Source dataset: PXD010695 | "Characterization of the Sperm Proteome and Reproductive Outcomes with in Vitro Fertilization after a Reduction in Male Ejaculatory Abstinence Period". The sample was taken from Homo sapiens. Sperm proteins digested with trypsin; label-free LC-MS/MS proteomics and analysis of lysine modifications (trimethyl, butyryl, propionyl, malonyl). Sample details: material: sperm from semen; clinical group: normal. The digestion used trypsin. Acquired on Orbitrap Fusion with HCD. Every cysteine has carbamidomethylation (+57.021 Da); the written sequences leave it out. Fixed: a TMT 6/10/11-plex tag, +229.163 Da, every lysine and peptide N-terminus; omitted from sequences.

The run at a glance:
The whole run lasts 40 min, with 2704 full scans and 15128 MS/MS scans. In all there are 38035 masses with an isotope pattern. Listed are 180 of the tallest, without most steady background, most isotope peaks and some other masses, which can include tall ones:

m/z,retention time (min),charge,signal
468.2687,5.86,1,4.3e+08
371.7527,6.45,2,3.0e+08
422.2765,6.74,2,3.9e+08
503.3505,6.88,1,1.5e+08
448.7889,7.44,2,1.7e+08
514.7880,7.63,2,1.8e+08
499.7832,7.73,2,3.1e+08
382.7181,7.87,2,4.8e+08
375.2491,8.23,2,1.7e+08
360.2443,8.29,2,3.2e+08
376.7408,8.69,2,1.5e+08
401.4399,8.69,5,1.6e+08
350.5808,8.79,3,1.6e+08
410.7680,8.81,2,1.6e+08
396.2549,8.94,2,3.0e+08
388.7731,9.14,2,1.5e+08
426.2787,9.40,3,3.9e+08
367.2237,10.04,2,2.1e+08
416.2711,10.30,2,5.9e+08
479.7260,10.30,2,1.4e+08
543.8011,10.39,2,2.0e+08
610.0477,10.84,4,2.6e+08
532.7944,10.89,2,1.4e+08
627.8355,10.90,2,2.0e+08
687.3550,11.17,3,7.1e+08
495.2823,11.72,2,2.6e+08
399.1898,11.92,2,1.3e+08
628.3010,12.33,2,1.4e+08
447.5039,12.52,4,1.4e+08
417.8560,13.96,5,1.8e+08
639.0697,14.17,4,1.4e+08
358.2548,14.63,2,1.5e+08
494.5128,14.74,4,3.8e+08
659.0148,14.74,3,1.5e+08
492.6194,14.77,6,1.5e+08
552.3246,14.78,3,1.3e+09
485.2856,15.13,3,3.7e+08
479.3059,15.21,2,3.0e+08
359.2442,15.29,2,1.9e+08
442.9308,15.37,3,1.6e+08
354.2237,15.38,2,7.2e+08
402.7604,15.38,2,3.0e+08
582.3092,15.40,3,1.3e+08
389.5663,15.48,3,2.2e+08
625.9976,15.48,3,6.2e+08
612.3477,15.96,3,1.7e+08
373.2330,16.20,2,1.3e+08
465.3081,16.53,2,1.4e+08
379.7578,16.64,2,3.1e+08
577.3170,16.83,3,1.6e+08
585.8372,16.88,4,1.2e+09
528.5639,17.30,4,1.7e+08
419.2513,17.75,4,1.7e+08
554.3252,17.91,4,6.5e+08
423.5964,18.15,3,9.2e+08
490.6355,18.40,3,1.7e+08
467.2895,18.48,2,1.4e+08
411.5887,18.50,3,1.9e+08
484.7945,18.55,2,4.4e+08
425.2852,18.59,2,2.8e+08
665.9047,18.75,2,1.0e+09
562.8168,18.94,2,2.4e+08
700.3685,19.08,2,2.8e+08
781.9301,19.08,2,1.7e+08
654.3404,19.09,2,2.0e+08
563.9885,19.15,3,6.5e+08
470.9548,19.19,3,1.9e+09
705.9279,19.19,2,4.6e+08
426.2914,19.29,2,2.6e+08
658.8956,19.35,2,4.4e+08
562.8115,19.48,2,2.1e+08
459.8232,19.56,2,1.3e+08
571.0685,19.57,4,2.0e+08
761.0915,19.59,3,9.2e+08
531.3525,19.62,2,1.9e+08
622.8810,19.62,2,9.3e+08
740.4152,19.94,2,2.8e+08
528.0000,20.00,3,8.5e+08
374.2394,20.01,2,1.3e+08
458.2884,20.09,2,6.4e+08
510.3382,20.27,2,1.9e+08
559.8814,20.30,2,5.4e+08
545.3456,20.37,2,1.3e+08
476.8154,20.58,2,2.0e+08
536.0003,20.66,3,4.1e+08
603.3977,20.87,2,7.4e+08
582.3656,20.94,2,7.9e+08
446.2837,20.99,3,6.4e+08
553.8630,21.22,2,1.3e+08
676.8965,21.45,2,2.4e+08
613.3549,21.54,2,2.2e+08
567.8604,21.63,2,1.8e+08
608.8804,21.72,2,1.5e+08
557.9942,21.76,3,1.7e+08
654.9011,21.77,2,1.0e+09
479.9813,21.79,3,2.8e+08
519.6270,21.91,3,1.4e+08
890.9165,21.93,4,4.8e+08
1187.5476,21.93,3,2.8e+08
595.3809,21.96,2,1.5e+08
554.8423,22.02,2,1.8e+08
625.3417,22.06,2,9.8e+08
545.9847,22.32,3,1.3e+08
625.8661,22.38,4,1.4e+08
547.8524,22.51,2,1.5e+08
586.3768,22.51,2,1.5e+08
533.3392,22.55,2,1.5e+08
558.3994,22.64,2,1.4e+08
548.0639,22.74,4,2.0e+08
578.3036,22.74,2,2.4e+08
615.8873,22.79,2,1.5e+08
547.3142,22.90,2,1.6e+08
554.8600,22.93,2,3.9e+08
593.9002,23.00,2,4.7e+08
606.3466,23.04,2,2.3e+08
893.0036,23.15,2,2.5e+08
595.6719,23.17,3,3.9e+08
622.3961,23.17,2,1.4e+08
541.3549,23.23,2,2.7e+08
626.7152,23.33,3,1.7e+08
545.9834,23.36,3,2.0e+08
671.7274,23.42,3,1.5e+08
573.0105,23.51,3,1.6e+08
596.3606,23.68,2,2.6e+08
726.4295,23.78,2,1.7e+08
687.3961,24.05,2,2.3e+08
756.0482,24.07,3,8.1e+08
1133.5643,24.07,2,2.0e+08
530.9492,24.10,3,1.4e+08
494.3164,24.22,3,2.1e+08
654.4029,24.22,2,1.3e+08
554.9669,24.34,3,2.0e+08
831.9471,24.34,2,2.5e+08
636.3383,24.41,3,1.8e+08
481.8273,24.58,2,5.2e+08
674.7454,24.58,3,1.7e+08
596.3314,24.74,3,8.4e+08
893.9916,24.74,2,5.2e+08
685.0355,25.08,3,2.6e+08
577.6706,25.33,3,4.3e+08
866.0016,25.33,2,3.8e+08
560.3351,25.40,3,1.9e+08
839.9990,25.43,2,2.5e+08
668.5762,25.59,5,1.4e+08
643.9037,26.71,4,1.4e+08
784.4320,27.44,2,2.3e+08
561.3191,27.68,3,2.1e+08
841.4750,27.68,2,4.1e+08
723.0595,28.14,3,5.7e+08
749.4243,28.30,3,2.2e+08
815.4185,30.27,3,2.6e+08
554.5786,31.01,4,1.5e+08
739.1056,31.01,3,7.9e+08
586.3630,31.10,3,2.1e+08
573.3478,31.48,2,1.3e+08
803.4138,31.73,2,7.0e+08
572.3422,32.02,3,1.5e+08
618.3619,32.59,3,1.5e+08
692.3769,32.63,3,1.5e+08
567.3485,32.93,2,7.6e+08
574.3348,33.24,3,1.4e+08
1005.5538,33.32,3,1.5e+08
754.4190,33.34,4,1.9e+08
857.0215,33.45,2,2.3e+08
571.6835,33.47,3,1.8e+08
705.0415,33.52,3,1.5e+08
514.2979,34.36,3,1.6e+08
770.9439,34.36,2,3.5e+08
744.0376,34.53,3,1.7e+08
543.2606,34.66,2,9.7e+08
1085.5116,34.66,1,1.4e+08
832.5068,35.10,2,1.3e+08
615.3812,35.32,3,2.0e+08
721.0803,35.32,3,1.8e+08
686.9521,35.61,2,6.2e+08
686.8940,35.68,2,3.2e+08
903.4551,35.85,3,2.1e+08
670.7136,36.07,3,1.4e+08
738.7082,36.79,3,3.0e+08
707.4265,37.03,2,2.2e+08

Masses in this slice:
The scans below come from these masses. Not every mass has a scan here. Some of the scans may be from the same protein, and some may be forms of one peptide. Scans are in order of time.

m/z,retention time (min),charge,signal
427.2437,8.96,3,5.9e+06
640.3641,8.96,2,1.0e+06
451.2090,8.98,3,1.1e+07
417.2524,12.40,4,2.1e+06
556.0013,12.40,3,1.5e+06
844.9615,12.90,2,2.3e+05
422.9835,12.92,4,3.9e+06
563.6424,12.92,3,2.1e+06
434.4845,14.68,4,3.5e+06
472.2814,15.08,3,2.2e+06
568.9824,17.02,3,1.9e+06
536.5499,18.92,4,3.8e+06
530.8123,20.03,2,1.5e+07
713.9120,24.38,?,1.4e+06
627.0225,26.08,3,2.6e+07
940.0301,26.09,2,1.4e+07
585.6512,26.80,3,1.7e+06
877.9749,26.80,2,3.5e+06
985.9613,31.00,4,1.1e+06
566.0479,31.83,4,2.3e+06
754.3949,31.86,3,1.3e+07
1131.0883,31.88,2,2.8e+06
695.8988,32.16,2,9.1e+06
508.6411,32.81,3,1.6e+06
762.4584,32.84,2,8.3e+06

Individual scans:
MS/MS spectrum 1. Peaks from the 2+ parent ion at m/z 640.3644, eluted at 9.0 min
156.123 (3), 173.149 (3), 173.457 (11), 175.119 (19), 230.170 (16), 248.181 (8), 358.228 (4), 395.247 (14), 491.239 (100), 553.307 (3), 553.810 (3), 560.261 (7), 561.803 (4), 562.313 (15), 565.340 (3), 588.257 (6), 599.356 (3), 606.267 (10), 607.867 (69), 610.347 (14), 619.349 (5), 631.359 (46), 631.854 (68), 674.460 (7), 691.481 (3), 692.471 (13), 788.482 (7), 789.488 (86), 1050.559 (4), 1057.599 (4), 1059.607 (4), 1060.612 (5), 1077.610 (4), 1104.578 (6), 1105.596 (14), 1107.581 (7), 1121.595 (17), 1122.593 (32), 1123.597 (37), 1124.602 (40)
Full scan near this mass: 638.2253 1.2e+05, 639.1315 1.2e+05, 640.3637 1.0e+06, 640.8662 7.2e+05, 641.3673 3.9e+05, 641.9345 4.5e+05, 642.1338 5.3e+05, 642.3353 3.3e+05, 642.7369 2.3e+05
Matched peaks: 175.119 -> y1 +R; 491.239 -> y4 +GMQ; 606.267 -> y5 +N(deam); 674.460 -> b2 +SK; 789.488 -> b3 +N(deam); 553.307 -> b6(2+) +GMQ; 631.359 -> prec-18(2+); 631.854 -> prec-17(2+); 230.170 -> tag ion; 553.810 -> b6(2+) M+1
Candidate peptides:
#1 SKN(deam)GMQR (85%)

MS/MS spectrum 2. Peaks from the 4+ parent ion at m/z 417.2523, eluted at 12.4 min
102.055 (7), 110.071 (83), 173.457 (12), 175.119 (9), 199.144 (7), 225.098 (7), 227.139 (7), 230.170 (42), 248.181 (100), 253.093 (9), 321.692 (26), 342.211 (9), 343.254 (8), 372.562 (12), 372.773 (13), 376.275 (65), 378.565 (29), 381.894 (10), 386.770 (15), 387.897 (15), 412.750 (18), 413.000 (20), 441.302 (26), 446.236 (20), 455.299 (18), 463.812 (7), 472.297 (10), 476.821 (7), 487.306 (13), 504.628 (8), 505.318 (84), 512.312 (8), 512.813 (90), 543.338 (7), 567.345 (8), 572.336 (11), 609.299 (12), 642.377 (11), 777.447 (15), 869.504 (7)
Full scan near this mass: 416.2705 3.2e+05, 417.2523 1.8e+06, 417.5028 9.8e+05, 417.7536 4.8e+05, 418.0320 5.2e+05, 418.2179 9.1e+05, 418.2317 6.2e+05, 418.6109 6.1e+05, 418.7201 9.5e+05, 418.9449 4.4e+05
Matched peaks: 376.275 -> y1 +K; 505.318 -> y2 +E; 642.377 -> y3 +H; 321.692 -> y3(2+); 343.254 -> b1 +I; 472.297 -> b2 +E; 487.306 -> y2-18; 572.336 -> b8-18(2+); 412.750 -> prec-18(4+); 413.000 -> prec-17(4+); 102.055 -> imm(E); 110.071 -> imm(H); 230.170 -> tag ion
Candidate peptides:
#1 IELPTQLHEK (95%)

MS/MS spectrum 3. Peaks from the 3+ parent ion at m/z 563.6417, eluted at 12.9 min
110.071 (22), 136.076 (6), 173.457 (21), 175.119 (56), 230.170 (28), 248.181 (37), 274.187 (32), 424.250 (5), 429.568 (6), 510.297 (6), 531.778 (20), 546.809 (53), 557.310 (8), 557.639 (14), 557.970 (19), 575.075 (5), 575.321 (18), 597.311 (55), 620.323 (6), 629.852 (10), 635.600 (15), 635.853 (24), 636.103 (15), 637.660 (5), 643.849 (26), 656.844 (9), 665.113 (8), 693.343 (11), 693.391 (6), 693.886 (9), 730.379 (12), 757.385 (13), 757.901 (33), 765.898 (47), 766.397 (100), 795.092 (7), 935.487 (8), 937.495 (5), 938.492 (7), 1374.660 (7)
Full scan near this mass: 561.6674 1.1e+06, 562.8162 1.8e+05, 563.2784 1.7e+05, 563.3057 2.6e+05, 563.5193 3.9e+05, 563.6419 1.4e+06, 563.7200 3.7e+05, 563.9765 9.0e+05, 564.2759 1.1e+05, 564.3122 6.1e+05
Matched peaks: 175.119 -> y1 +R; 597.311 -> y5; 656.844 -> y9(2+); 620.323 -> b3 +FNE; 546.809 -> b5(2+) +KD; 575.321 -> b6(2+) +G; 643.849 -> b7(2+) +H; 693.391 -> b8(2+) +V; 757.901 -> b9(2+) +E; 557.639 -> prec-18(3+); 557.970 -> prec-17(3+); 110.071 -> imm(H); 230.170 -> tag ion
Candidate peptides:
#1 FNEKDGHVER (99%)

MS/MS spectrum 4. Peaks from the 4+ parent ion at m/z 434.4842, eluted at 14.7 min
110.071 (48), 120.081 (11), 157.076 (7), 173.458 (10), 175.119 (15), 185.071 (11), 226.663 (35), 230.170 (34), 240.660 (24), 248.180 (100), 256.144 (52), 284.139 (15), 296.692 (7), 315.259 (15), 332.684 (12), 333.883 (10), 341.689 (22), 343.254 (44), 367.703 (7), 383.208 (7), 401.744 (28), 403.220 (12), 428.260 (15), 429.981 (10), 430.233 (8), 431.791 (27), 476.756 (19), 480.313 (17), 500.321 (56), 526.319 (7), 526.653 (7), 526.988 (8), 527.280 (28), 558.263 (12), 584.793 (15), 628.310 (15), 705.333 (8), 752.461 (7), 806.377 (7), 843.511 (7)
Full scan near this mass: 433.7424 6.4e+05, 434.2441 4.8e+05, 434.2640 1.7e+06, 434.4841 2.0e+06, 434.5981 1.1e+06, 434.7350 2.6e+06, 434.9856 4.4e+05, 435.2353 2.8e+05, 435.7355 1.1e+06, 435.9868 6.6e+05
Matched peaks: no ion series assigned
Candidate peptides: no peptide assigned

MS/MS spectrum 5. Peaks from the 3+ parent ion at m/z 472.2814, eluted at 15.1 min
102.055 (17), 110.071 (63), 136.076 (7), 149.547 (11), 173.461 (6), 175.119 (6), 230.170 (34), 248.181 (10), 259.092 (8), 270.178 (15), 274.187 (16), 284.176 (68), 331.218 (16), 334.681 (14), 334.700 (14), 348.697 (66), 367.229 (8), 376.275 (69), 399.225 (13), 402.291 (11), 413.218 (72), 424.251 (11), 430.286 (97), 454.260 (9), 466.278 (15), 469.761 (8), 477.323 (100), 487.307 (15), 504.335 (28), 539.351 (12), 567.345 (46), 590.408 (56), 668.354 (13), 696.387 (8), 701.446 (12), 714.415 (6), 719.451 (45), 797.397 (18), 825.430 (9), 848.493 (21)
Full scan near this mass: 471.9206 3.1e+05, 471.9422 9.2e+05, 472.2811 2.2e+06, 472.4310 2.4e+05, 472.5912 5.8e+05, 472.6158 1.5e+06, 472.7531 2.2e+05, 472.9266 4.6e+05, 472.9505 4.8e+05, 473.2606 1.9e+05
Matched peaks: 376.275 -> y1 +K; 477.323 -> y2 +T; 590.408 -> y3 +L; 719.451 -> y4 +E; 848.493 -> y5 +E; 331.218 -> b1 +T; 430.286 -> b2 +V; 567.345 -> b3 +H; 284.176 -> b3(2+); 696.387 -> b4 +E; 348.697 -> b4(2+); 825.430 -> b5 +E; 413.218 -> b5(2+); 469.761 -> b6(2+) +L; 701.446 -> y4-18; 402.291 -> a2; 539.351 -> a3; 466.278 -> prec-18(3+); 259.092 -> internal-EE; 102.055 -> imm(E); 110.071 -> imm(H); 230.170 -> tag ion
Candidate peptides:
#1 TVHEELTK (99%)

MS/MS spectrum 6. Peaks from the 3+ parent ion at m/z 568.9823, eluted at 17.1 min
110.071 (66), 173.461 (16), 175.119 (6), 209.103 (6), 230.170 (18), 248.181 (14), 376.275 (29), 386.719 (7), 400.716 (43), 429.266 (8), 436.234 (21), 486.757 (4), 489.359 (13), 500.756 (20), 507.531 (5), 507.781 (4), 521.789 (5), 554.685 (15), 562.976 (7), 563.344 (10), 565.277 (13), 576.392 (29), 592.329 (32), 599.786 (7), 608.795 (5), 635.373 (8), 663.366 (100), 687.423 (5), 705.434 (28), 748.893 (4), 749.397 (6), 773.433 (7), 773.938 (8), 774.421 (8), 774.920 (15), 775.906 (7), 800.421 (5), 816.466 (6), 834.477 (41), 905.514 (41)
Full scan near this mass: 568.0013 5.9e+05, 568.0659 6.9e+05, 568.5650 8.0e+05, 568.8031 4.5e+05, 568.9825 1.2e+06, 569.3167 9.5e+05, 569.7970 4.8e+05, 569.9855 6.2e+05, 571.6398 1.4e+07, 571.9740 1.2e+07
Matched peaks: 376.275 -> y1 +K; 489.359 -> y2 +I; 576.392 -> y3 +S; 705.434 -> y4 +E; 834.477 -> y5 +E; 905.514 -> y6 +A; 521.789 -> y7(2+) +H; 429.266 -> b3 +GAA; 592.329 -> b4 +Y; 663.366 -> b5 +A; 800.421 -> b6 +H; 400.716 -> b6(2+); 436.234 -> b7(2+) +A; 500.756 -> b8(2+) +E; 565.277 -> b9(2+) +E; 608.795 -> b10(2+) +S; 687.423 -> y4-18; 816.466 -> y5-18; 599.786 -> b10-18(2+); 635.373 -> a5; 562.976 -> prec-18(3+); 209.103 -> internal-AH; 110.071 -> imm(H); 230.170 -> tag ion
Candidate peptides:
#1 GAAYAHAEESIK (99%)

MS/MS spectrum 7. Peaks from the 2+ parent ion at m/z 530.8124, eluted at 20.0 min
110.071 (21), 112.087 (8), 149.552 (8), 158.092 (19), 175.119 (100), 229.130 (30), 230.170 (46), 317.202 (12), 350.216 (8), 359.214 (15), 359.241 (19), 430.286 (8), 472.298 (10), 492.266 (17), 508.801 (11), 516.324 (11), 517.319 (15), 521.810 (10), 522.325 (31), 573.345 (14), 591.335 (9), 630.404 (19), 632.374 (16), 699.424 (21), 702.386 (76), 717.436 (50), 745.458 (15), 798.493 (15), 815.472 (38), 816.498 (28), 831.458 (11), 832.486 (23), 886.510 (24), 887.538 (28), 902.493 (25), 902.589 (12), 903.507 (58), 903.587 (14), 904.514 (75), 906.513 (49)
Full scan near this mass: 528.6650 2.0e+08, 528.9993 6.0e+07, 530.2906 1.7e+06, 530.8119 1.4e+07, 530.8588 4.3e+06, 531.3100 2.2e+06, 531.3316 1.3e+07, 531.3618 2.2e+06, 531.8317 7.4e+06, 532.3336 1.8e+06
Matched peaks: 175.119 -> y1 +R; 359.241 -> y3 +LA; 359.214 -> b1 +E; 472.298 -> b2 +L; 573.345 -> b3 +T; 702.386 -> b4 +E; 815.472 -> b5 +L; 886.510 -> b6 +A; 158.092 -> y1-17; 229.130 -> y2-17; 521.810 -> prec-18(2+); 112.087 -> imm(R-17); 230.170 -> tag ion
Candidate peptides:
#1 ELTELAR (80%)
Likely interfering peptide: SISISVAR [z=2] - 430.286 -> b2; 517.319 -> b3; 630.404 -> b4; 632.374 -> y6; 717.436 -> b5; 745.458 -> y7; 887.538 -> b7

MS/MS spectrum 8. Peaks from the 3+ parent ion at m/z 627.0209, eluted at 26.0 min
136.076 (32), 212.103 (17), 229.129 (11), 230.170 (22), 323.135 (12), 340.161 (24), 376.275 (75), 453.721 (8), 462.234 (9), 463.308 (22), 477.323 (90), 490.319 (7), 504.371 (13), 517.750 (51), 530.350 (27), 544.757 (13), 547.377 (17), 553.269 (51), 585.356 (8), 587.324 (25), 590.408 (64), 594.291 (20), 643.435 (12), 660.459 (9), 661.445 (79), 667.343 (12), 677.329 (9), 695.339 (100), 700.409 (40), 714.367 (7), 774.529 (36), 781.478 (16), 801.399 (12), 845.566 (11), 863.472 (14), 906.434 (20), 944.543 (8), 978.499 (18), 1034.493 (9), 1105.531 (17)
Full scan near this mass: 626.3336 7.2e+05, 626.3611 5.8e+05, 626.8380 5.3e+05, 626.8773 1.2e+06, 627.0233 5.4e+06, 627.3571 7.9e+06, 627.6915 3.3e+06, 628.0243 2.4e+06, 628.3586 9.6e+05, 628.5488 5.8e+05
Matched peaks: 376.275 -> y1 +K; 477.323 -> y2 +T; 590.408 -> y3 +I; 661.445 -> y4 +A; 774.529 -> y5 +L; 845.566 -> y6 +A; 594.291 -> b3 +GFC; 695.339 -> b4 +T; 906.434 -> b6 +PN; 1034.493 -> b7 +Q; 1105.531 -> b8 +A; 643.435 -> y4-18; 677.329 -> b4-18; 667.343 -> a4; 212.103 -> internal-PN; 340.161 -> internal-PNQ; 230.170 -> tag ion
Candidate peptides:
#1 GFCTPNQALAITK (99%)

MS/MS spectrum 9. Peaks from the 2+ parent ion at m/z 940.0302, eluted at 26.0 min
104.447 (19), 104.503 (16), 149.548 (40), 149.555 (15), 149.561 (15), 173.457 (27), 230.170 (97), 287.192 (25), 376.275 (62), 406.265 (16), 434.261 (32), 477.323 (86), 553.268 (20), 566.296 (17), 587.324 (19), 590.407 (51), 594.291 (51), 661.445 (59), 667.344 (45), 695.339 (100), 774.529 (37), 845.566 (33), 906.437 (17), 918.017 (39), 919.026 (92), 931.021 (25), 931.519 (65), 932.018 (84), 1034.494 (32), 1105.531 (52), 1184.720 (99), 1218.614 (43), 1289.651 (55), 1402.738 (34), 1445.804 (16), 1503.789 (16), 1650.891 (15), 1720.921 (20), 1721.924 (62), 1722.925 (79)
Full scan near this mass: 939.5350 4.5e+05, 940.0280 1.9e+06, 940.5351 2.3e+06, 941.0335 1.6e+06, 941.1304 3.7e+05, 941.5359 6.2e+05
The same neutral mass as scan 8, in a different charge state and at about the same time. The peaks in common include that scan's b7, b8, y1, y2, y3, y4, y5 and y6.
Matched peaks: 376.275 -> y1 +K; 477.323 -> y2 +T; 590.407 -> y3 +I; 661.445 -> y4 +A; 774.529 -> y5 +L; 845.566 -> y6 +A; 1184.720 -> y9 +PNQ; 1445.804 -> y11 +CT; 287.192 -> b1 +G; 434.261 -> b2 +F; 594.291 -> b3 +C; 695.339 -> b4 +T; 906.437 -> b6 +PN; 1034.494 -> b7 +Q; 1105.531 -> b8 +A; 1218.614 -> b9 +L; 1289.651 -> b10 +A; 1402.738 -> b11 +I; 1503.789 -> b12 +T; 406.265 -> a2; 566.296 -> a3; 667.344 -> a4; 931.021 -> prec-18(2+); 931.519 -> prec-17(2+); 230.170 -> tag ion; 932.018 -> prec-17(2+) M+1
Candidate peptides:
#1 GFCTPNQALAITK (99%)

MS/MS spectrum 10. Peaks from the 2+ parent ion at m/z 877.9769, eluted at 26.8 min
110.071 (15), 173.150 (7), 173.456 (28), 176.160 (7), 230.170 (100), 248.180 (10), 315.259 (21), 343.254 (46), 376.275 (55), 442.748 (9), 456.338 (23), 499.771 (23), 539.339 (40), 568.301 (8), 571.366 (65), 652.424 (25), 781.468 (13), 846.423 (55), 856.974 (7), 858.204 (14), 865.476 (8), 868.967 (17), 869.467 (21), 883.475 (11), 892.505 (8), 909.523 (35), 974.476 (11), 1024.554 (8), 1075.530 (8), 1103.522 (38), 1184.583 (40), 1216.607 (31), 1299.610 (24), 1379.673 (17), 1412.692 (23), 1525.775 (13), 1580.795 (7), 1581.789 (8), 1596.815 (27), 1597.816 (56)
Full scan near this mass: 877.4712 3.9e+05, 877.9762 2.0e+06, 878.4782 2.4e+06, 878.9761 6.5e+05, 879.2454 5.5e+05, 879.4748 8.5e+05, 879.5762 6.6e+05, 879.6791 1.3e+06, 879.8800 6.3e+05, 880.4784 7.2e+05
Matched peaks: 376.275 -> y1 +K; 539.339 -> y2 +Y; 652.424 -> y3 +L; 781.468 -> y4 +E; 909.523 -> y5 +Q; 1024.554 -> y6 +D; 1184.583 -> y7 +C; 1299.610 -> y8 +D; 1412.692 -> y9 +L; 343.254 -> b1 +L; 456.338 -> b2 +L; 571.366 -> b3 +D; 846.423 -> b5 +CD; 974.476 -> b6 +Q; 1103.522 -> b7 +E; 1216.607 -> b8 +L; 1379.673 -> b9 +Y; 892.505 -> y5-17; 315.259 -> a1; 1075.530 -> a7; 868.967 -> prec-18(2+); 869.467 -> prec-17(2+); 230.170 -> tag ion
Candidate peptides:
#1 LLDCDQELYK (99%)

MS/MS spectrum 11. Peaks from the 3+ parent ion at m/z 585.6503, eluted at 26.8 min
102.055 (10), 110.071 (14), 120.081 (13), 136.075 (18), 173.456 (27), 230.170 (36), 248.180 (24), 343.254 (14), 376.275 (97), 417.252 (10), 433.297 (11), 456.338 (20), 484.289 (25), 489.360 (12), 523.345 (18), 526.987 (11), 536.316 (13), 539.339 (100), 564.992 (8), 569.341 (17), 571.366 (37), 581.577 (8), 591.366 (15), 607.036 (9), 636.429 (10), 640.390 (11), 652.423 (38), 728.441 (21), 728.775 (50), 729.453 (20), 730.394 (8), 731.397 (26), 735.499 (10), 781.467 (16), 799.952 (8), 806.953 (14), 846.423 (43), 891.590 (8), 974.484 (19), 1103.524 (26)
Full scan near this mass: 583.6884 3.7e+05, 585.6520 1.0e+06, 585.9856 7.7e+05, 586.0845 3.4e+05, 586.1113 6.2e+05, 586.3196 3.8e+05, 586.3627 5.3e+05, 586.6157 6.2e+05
The same neutral mass as scan 10, at another charge and at about the same time. Shared peaks include scan 10's b3, b5, b6, b7, y1, y2, y3 and y4.
Matched peaks: 376.275 -> y1 +K; 539.339 -> y2 +Y; 652.423 -> y3 +L; 781.467 -> y4 +E; 343.254 -> b1 +L; 456.338 -> b2 +L; 571.366 -> b3 +D; 731.397 -> b4 +C; 846.423 -> b5 +D; 974.484 -> b6 +Q; 1103.524 -> b7 +E; 102.055 -> imm(E); 136.075 -> imm(Y); 230.170 -> tag ion
Candidate peptides:
#1 LLDCDQELYK (99%)

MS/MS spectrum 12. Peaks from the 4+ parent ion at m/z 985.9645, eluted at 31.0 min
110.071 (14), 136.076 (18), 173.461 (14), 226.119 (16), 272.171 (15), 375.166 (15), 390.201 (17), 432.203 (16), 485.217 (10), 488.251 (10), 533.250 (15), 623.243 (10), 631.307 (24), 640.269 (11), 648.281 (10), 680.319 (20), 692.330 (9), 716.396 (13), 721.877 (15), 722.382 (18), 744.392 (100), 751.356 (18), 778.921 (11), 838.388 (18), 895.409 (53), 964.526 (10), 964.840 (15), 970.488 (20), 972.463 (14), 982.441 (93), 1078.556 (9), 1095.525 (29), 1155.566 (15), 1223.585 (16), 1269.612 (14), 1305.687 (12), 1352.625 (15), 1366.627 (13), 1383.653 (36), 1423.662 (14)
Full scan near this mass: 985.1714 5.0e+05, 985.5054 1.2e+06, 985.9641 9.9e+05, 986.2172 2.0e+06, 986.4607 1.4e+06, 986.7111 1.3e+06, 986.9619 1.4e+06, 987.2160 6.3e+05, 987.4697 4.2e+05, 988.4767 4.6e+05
Matched peaks: 272.171 -> y2 +PR; 432.203 -> y3 +C; 533.250 -> y4 +T; 680.319 -> y5 +F; 751.356 -> y6 +A; 838.388 -> y7 +S; 895.409 -> y8 +G; 982.441 -> y9 +S; 1095.525 -> y10 +L; 1223.585 -> y11 +Q; 1352.625 -> y12 +E; 1423.662 -> y13 +A; 390.201 -> b1 +C; 631.307 -> b4 +PGS; 744.392 -> b5 +L; 970.488 -> b7 +PE; 1155.566 -> b9 +GQ; 1269.612 -> b10 +N; 1383.653 -> b11 +N; 1366.627 -> b11-17; 716.396 -> a5; 226.119 -> internal-PQ; 375.166 -> internal-PYN; 485.217 -> internal-PQVC; 488.251 -> internal-PYNL; 640.269 -> internal-PEGQNN; 136.076 -> imm(Y)
Candidate peptides:
#1 CPGSLPEGQNNPQVCPYNLYAEQLSGSAFTCPR (99%)

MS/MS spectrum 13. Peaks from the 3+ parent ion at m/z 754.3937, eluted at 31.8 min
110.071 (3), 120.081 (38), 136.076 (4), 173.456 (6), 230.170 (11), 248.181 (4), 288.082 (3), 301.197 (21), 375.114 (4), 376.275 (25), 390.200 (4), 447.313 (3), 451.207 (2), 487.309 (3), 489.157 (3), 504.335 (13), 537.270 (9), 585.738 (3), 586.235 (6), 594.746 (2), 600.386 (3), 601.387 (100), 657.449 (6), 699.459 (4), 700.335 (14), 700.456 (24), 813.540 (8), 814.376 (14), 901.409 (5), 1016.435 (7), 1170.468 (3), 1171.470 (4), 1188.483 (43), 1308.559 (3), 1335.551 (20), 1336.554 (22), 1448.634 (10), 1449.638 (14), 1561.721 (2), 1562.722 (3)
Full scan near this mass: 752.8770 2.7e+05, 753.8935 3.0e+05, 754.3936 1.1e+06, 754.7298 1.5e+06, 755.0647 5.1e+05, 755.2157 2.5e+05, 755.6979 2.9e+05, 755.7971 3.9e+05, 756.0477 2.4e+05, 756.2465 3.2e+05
Matched peaks: 376.275 -> y1 +K; 504.335 -> y2 +Q; 601.387 -> y3 +P; 301.197 -> y3(2+); 700.456 -> y4 +V; 813.540 -> y5 +I; 390.200 -> b1 +C; 537.270 -> b2 +F; 700.335 -> b3 +Y; 814.376 -> b4 +N; 901.409 -> b5 +S; 1016.435 -> b6 +D; 1188.483 -> b8 +GD; 1335.551 -> b9 +F; 1448.634 -> b10 +L; 1561.721 -> b11 +I; 487.309 -> y2-17; 1170.468 -> b8-18; 288.082 -> internal-DGD; 375.114 -> internal-SDGD; 120.081 -> imm(F); 136.076 -> imm(Y); 230.170 -> tag ion; 1171.470 -> b8-18 M+1; 1336.554 -> b9 M+1; 1449.638 -> b10 M+1; 1562.722 -> b11 M+1
Candidate peptides:
#1 CFYNSDGDFLIVPQK (99%)

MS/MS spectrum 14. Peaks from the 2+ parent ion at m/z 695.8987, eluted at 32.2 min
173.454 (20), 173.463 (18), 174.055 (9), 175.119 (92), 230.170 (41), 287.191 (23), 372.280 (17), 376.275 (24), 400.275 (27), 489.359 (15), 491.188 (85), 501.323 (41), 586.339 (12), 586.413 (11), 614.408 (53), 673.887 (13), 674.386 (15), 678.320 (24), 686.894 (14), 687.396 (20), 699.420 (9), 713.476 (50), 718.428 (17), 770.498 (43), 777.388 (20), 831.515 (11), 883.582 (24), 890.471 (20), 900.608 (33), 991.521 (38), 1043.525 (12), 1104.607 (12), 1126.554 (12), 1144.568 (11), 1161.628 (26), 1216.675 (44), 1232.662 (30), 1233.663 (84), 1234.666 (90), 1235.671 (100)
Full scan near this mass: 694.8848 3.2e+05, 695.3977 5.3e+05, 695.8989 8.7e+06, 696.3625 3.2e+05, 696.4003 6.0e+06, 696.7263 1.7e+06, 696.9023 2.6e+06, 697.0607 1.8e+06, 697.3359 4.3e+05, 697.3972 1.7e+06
Matched peaks: 175.119 -> y1 +R; 678.320 -> y5; 777.388 -> y6 +V; 890.471 -> y7 +L; 991.521 -> y8 +T; 1104.607 -> y9 +L; 287.191 -> b1 +G; 400.275 -> b2 +L; 501.323 -> b3 +T; 614.408 -> b4 +L; 713.476 -> b5 +V; 770.498 -> b6 +G; 883.582 -> b7 +L; 1216.675 -> b9 +W(diox)D; 491.188 -> y3-17; 372.280 -> a2; 586.413 -> a4; 686.894 -> prec-18(2+); 230.170 -> tag ion; 687.396 -> prec-18(2+) M+1
Candidate peptides:
#1 GLTLVGLW(diox)DR (90%)

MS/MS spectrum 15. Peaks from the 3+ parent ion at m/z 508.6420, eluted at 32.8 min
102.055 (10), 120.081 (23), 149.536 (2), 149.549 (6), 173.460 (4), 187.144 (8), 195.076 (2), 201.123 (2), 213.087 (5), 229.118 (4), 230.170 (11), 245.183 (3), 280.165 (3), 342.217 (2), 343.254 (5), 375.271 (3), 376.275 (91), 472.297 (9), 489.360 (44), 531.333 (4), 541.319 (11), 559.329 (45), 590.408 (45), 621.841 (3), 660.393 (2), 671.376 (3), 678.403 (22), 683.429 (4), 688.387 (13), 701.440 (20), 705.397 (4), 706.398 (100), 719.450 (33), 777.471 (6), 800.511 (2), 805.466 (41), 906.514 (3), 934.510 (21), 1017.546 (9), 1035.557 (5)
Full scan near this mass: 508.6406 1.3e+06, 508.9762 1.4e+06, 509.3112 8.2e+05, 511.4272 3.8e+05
Matched peaks: 376.275 -> y1 +K; 489.360 -> y2 +L; 245.183 -> y2(2+); 590.408 -> y3 +T; 719.450 -> y4 +E; 343.254 -> b1 +I; 472.297 -> b2 +E; 559.329 -> b3 +S; 706.398 -> b4 +F; 805.466 -> b5 +V; 934.510 -> b6 +E; 1035.557 -> b7 +T; 701.440 -> y4-18; 800.511 -> y5-18; 541.319 -> b3-18; 688.387 -> b4-18; 1017.546 -> b7-18; 531.333 -> a3; 678.403 -> a4; 777.471 -> a5; 906.514 -> a6; 201.123 -> internal-VE-28; 229.118 -> internal-VE; 102.055 -> imm(E); 120.081 -> imm(F); 230.170 -> tag ion
Candidate peptides:
#1 IESFVETLK (99%)

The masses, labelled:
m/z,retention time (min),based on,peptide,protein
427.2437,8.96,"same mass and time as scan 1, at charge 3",SKN(deam)GMQR,NUP210L
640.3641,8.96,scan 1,SKN(deam)GMQR,NUP210L
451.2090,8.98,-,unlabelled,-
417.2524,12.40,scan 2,IELPTQLHEK,DOCK9 (or a close relative)
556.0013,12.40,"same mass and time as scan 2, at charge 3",IELPTQLHEK,DOCK9 (or a close relative)
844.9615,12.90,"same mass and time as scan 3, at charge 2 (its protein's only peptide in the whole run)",FNEKDGHVER,NUDT9 (rests on one peptide)
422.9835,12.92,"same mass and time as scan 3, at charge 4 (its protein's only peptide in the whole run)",FNEKDGHVER,NUDT9 (rests on one peptide)
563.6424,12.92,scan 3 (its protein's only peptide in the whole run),FNEKDGHVER,NUDT9 (rests on one peptide)
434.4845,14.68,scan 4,unlabelled,-
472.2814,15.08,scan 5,TVHEELTK,DOCK9
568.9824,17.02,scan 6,GAAYAHAEESIK,HACL1
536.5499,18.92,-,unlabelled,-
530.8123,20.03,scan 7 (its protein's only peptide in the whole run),ELTELAR (uncertain),"ACSL3, if the peptide is right (rests on one peptide)"
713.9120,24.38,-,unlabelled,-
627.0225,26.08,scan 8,GFCTPNQALAITK,NUP210L
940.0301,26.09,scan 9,GFCTPNQALAITK,NUP210L
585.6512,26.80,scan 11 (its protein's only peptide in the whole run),LLDCDQELYK,GRK3 (rests on one peptide)
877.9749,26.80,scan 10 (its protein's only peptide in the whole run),LLDCDQELYK,GRK3 (rests on one peptide)
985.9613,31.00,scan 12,CPGSLPEGQNNPQVCPYNLYAEQLSGSAFTCPR,HGD
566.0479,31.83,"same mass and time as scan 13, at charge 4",CFYNSDGDFLIVPQK,HGD
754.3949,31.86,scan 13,CFYNSDGDFLIVPQK,HGD
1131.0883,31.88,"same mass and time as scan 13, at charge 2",CFYNSDGDFLIVPQK,HGD
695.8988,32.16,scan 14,GLTLVGLW(diox)DR,NUP210L
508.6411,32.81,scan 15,IESFVETLK,EIF2B2
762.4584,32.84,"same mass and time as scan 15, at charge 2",IESFVETLK,EIF2B2

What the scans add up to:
- Scans 1, 8, 9 and 14: 3 peptides of Nuclear pore membrane glycoprotein 210-like (NUP210L, Q5VU65). These scans cover residues 1456-1465, 1594-1606 and 1681-1687 of its 1888 residues.
- Scans 2 and 5: 2 peptides of Dedicator of cytokinesis protein 9 (DOCK9, Q9BZ29). These scans cover residues 716-725 and 931-938 of its 2069 residues. 1 of the peptides could also come from a close relative.
- Scans 12 and 13: 2 peptides of Homogentisate 1,2-dioxygenase (HGD, Q93099). These scans cover residues 21-53 and 146-160 of its 445 residues.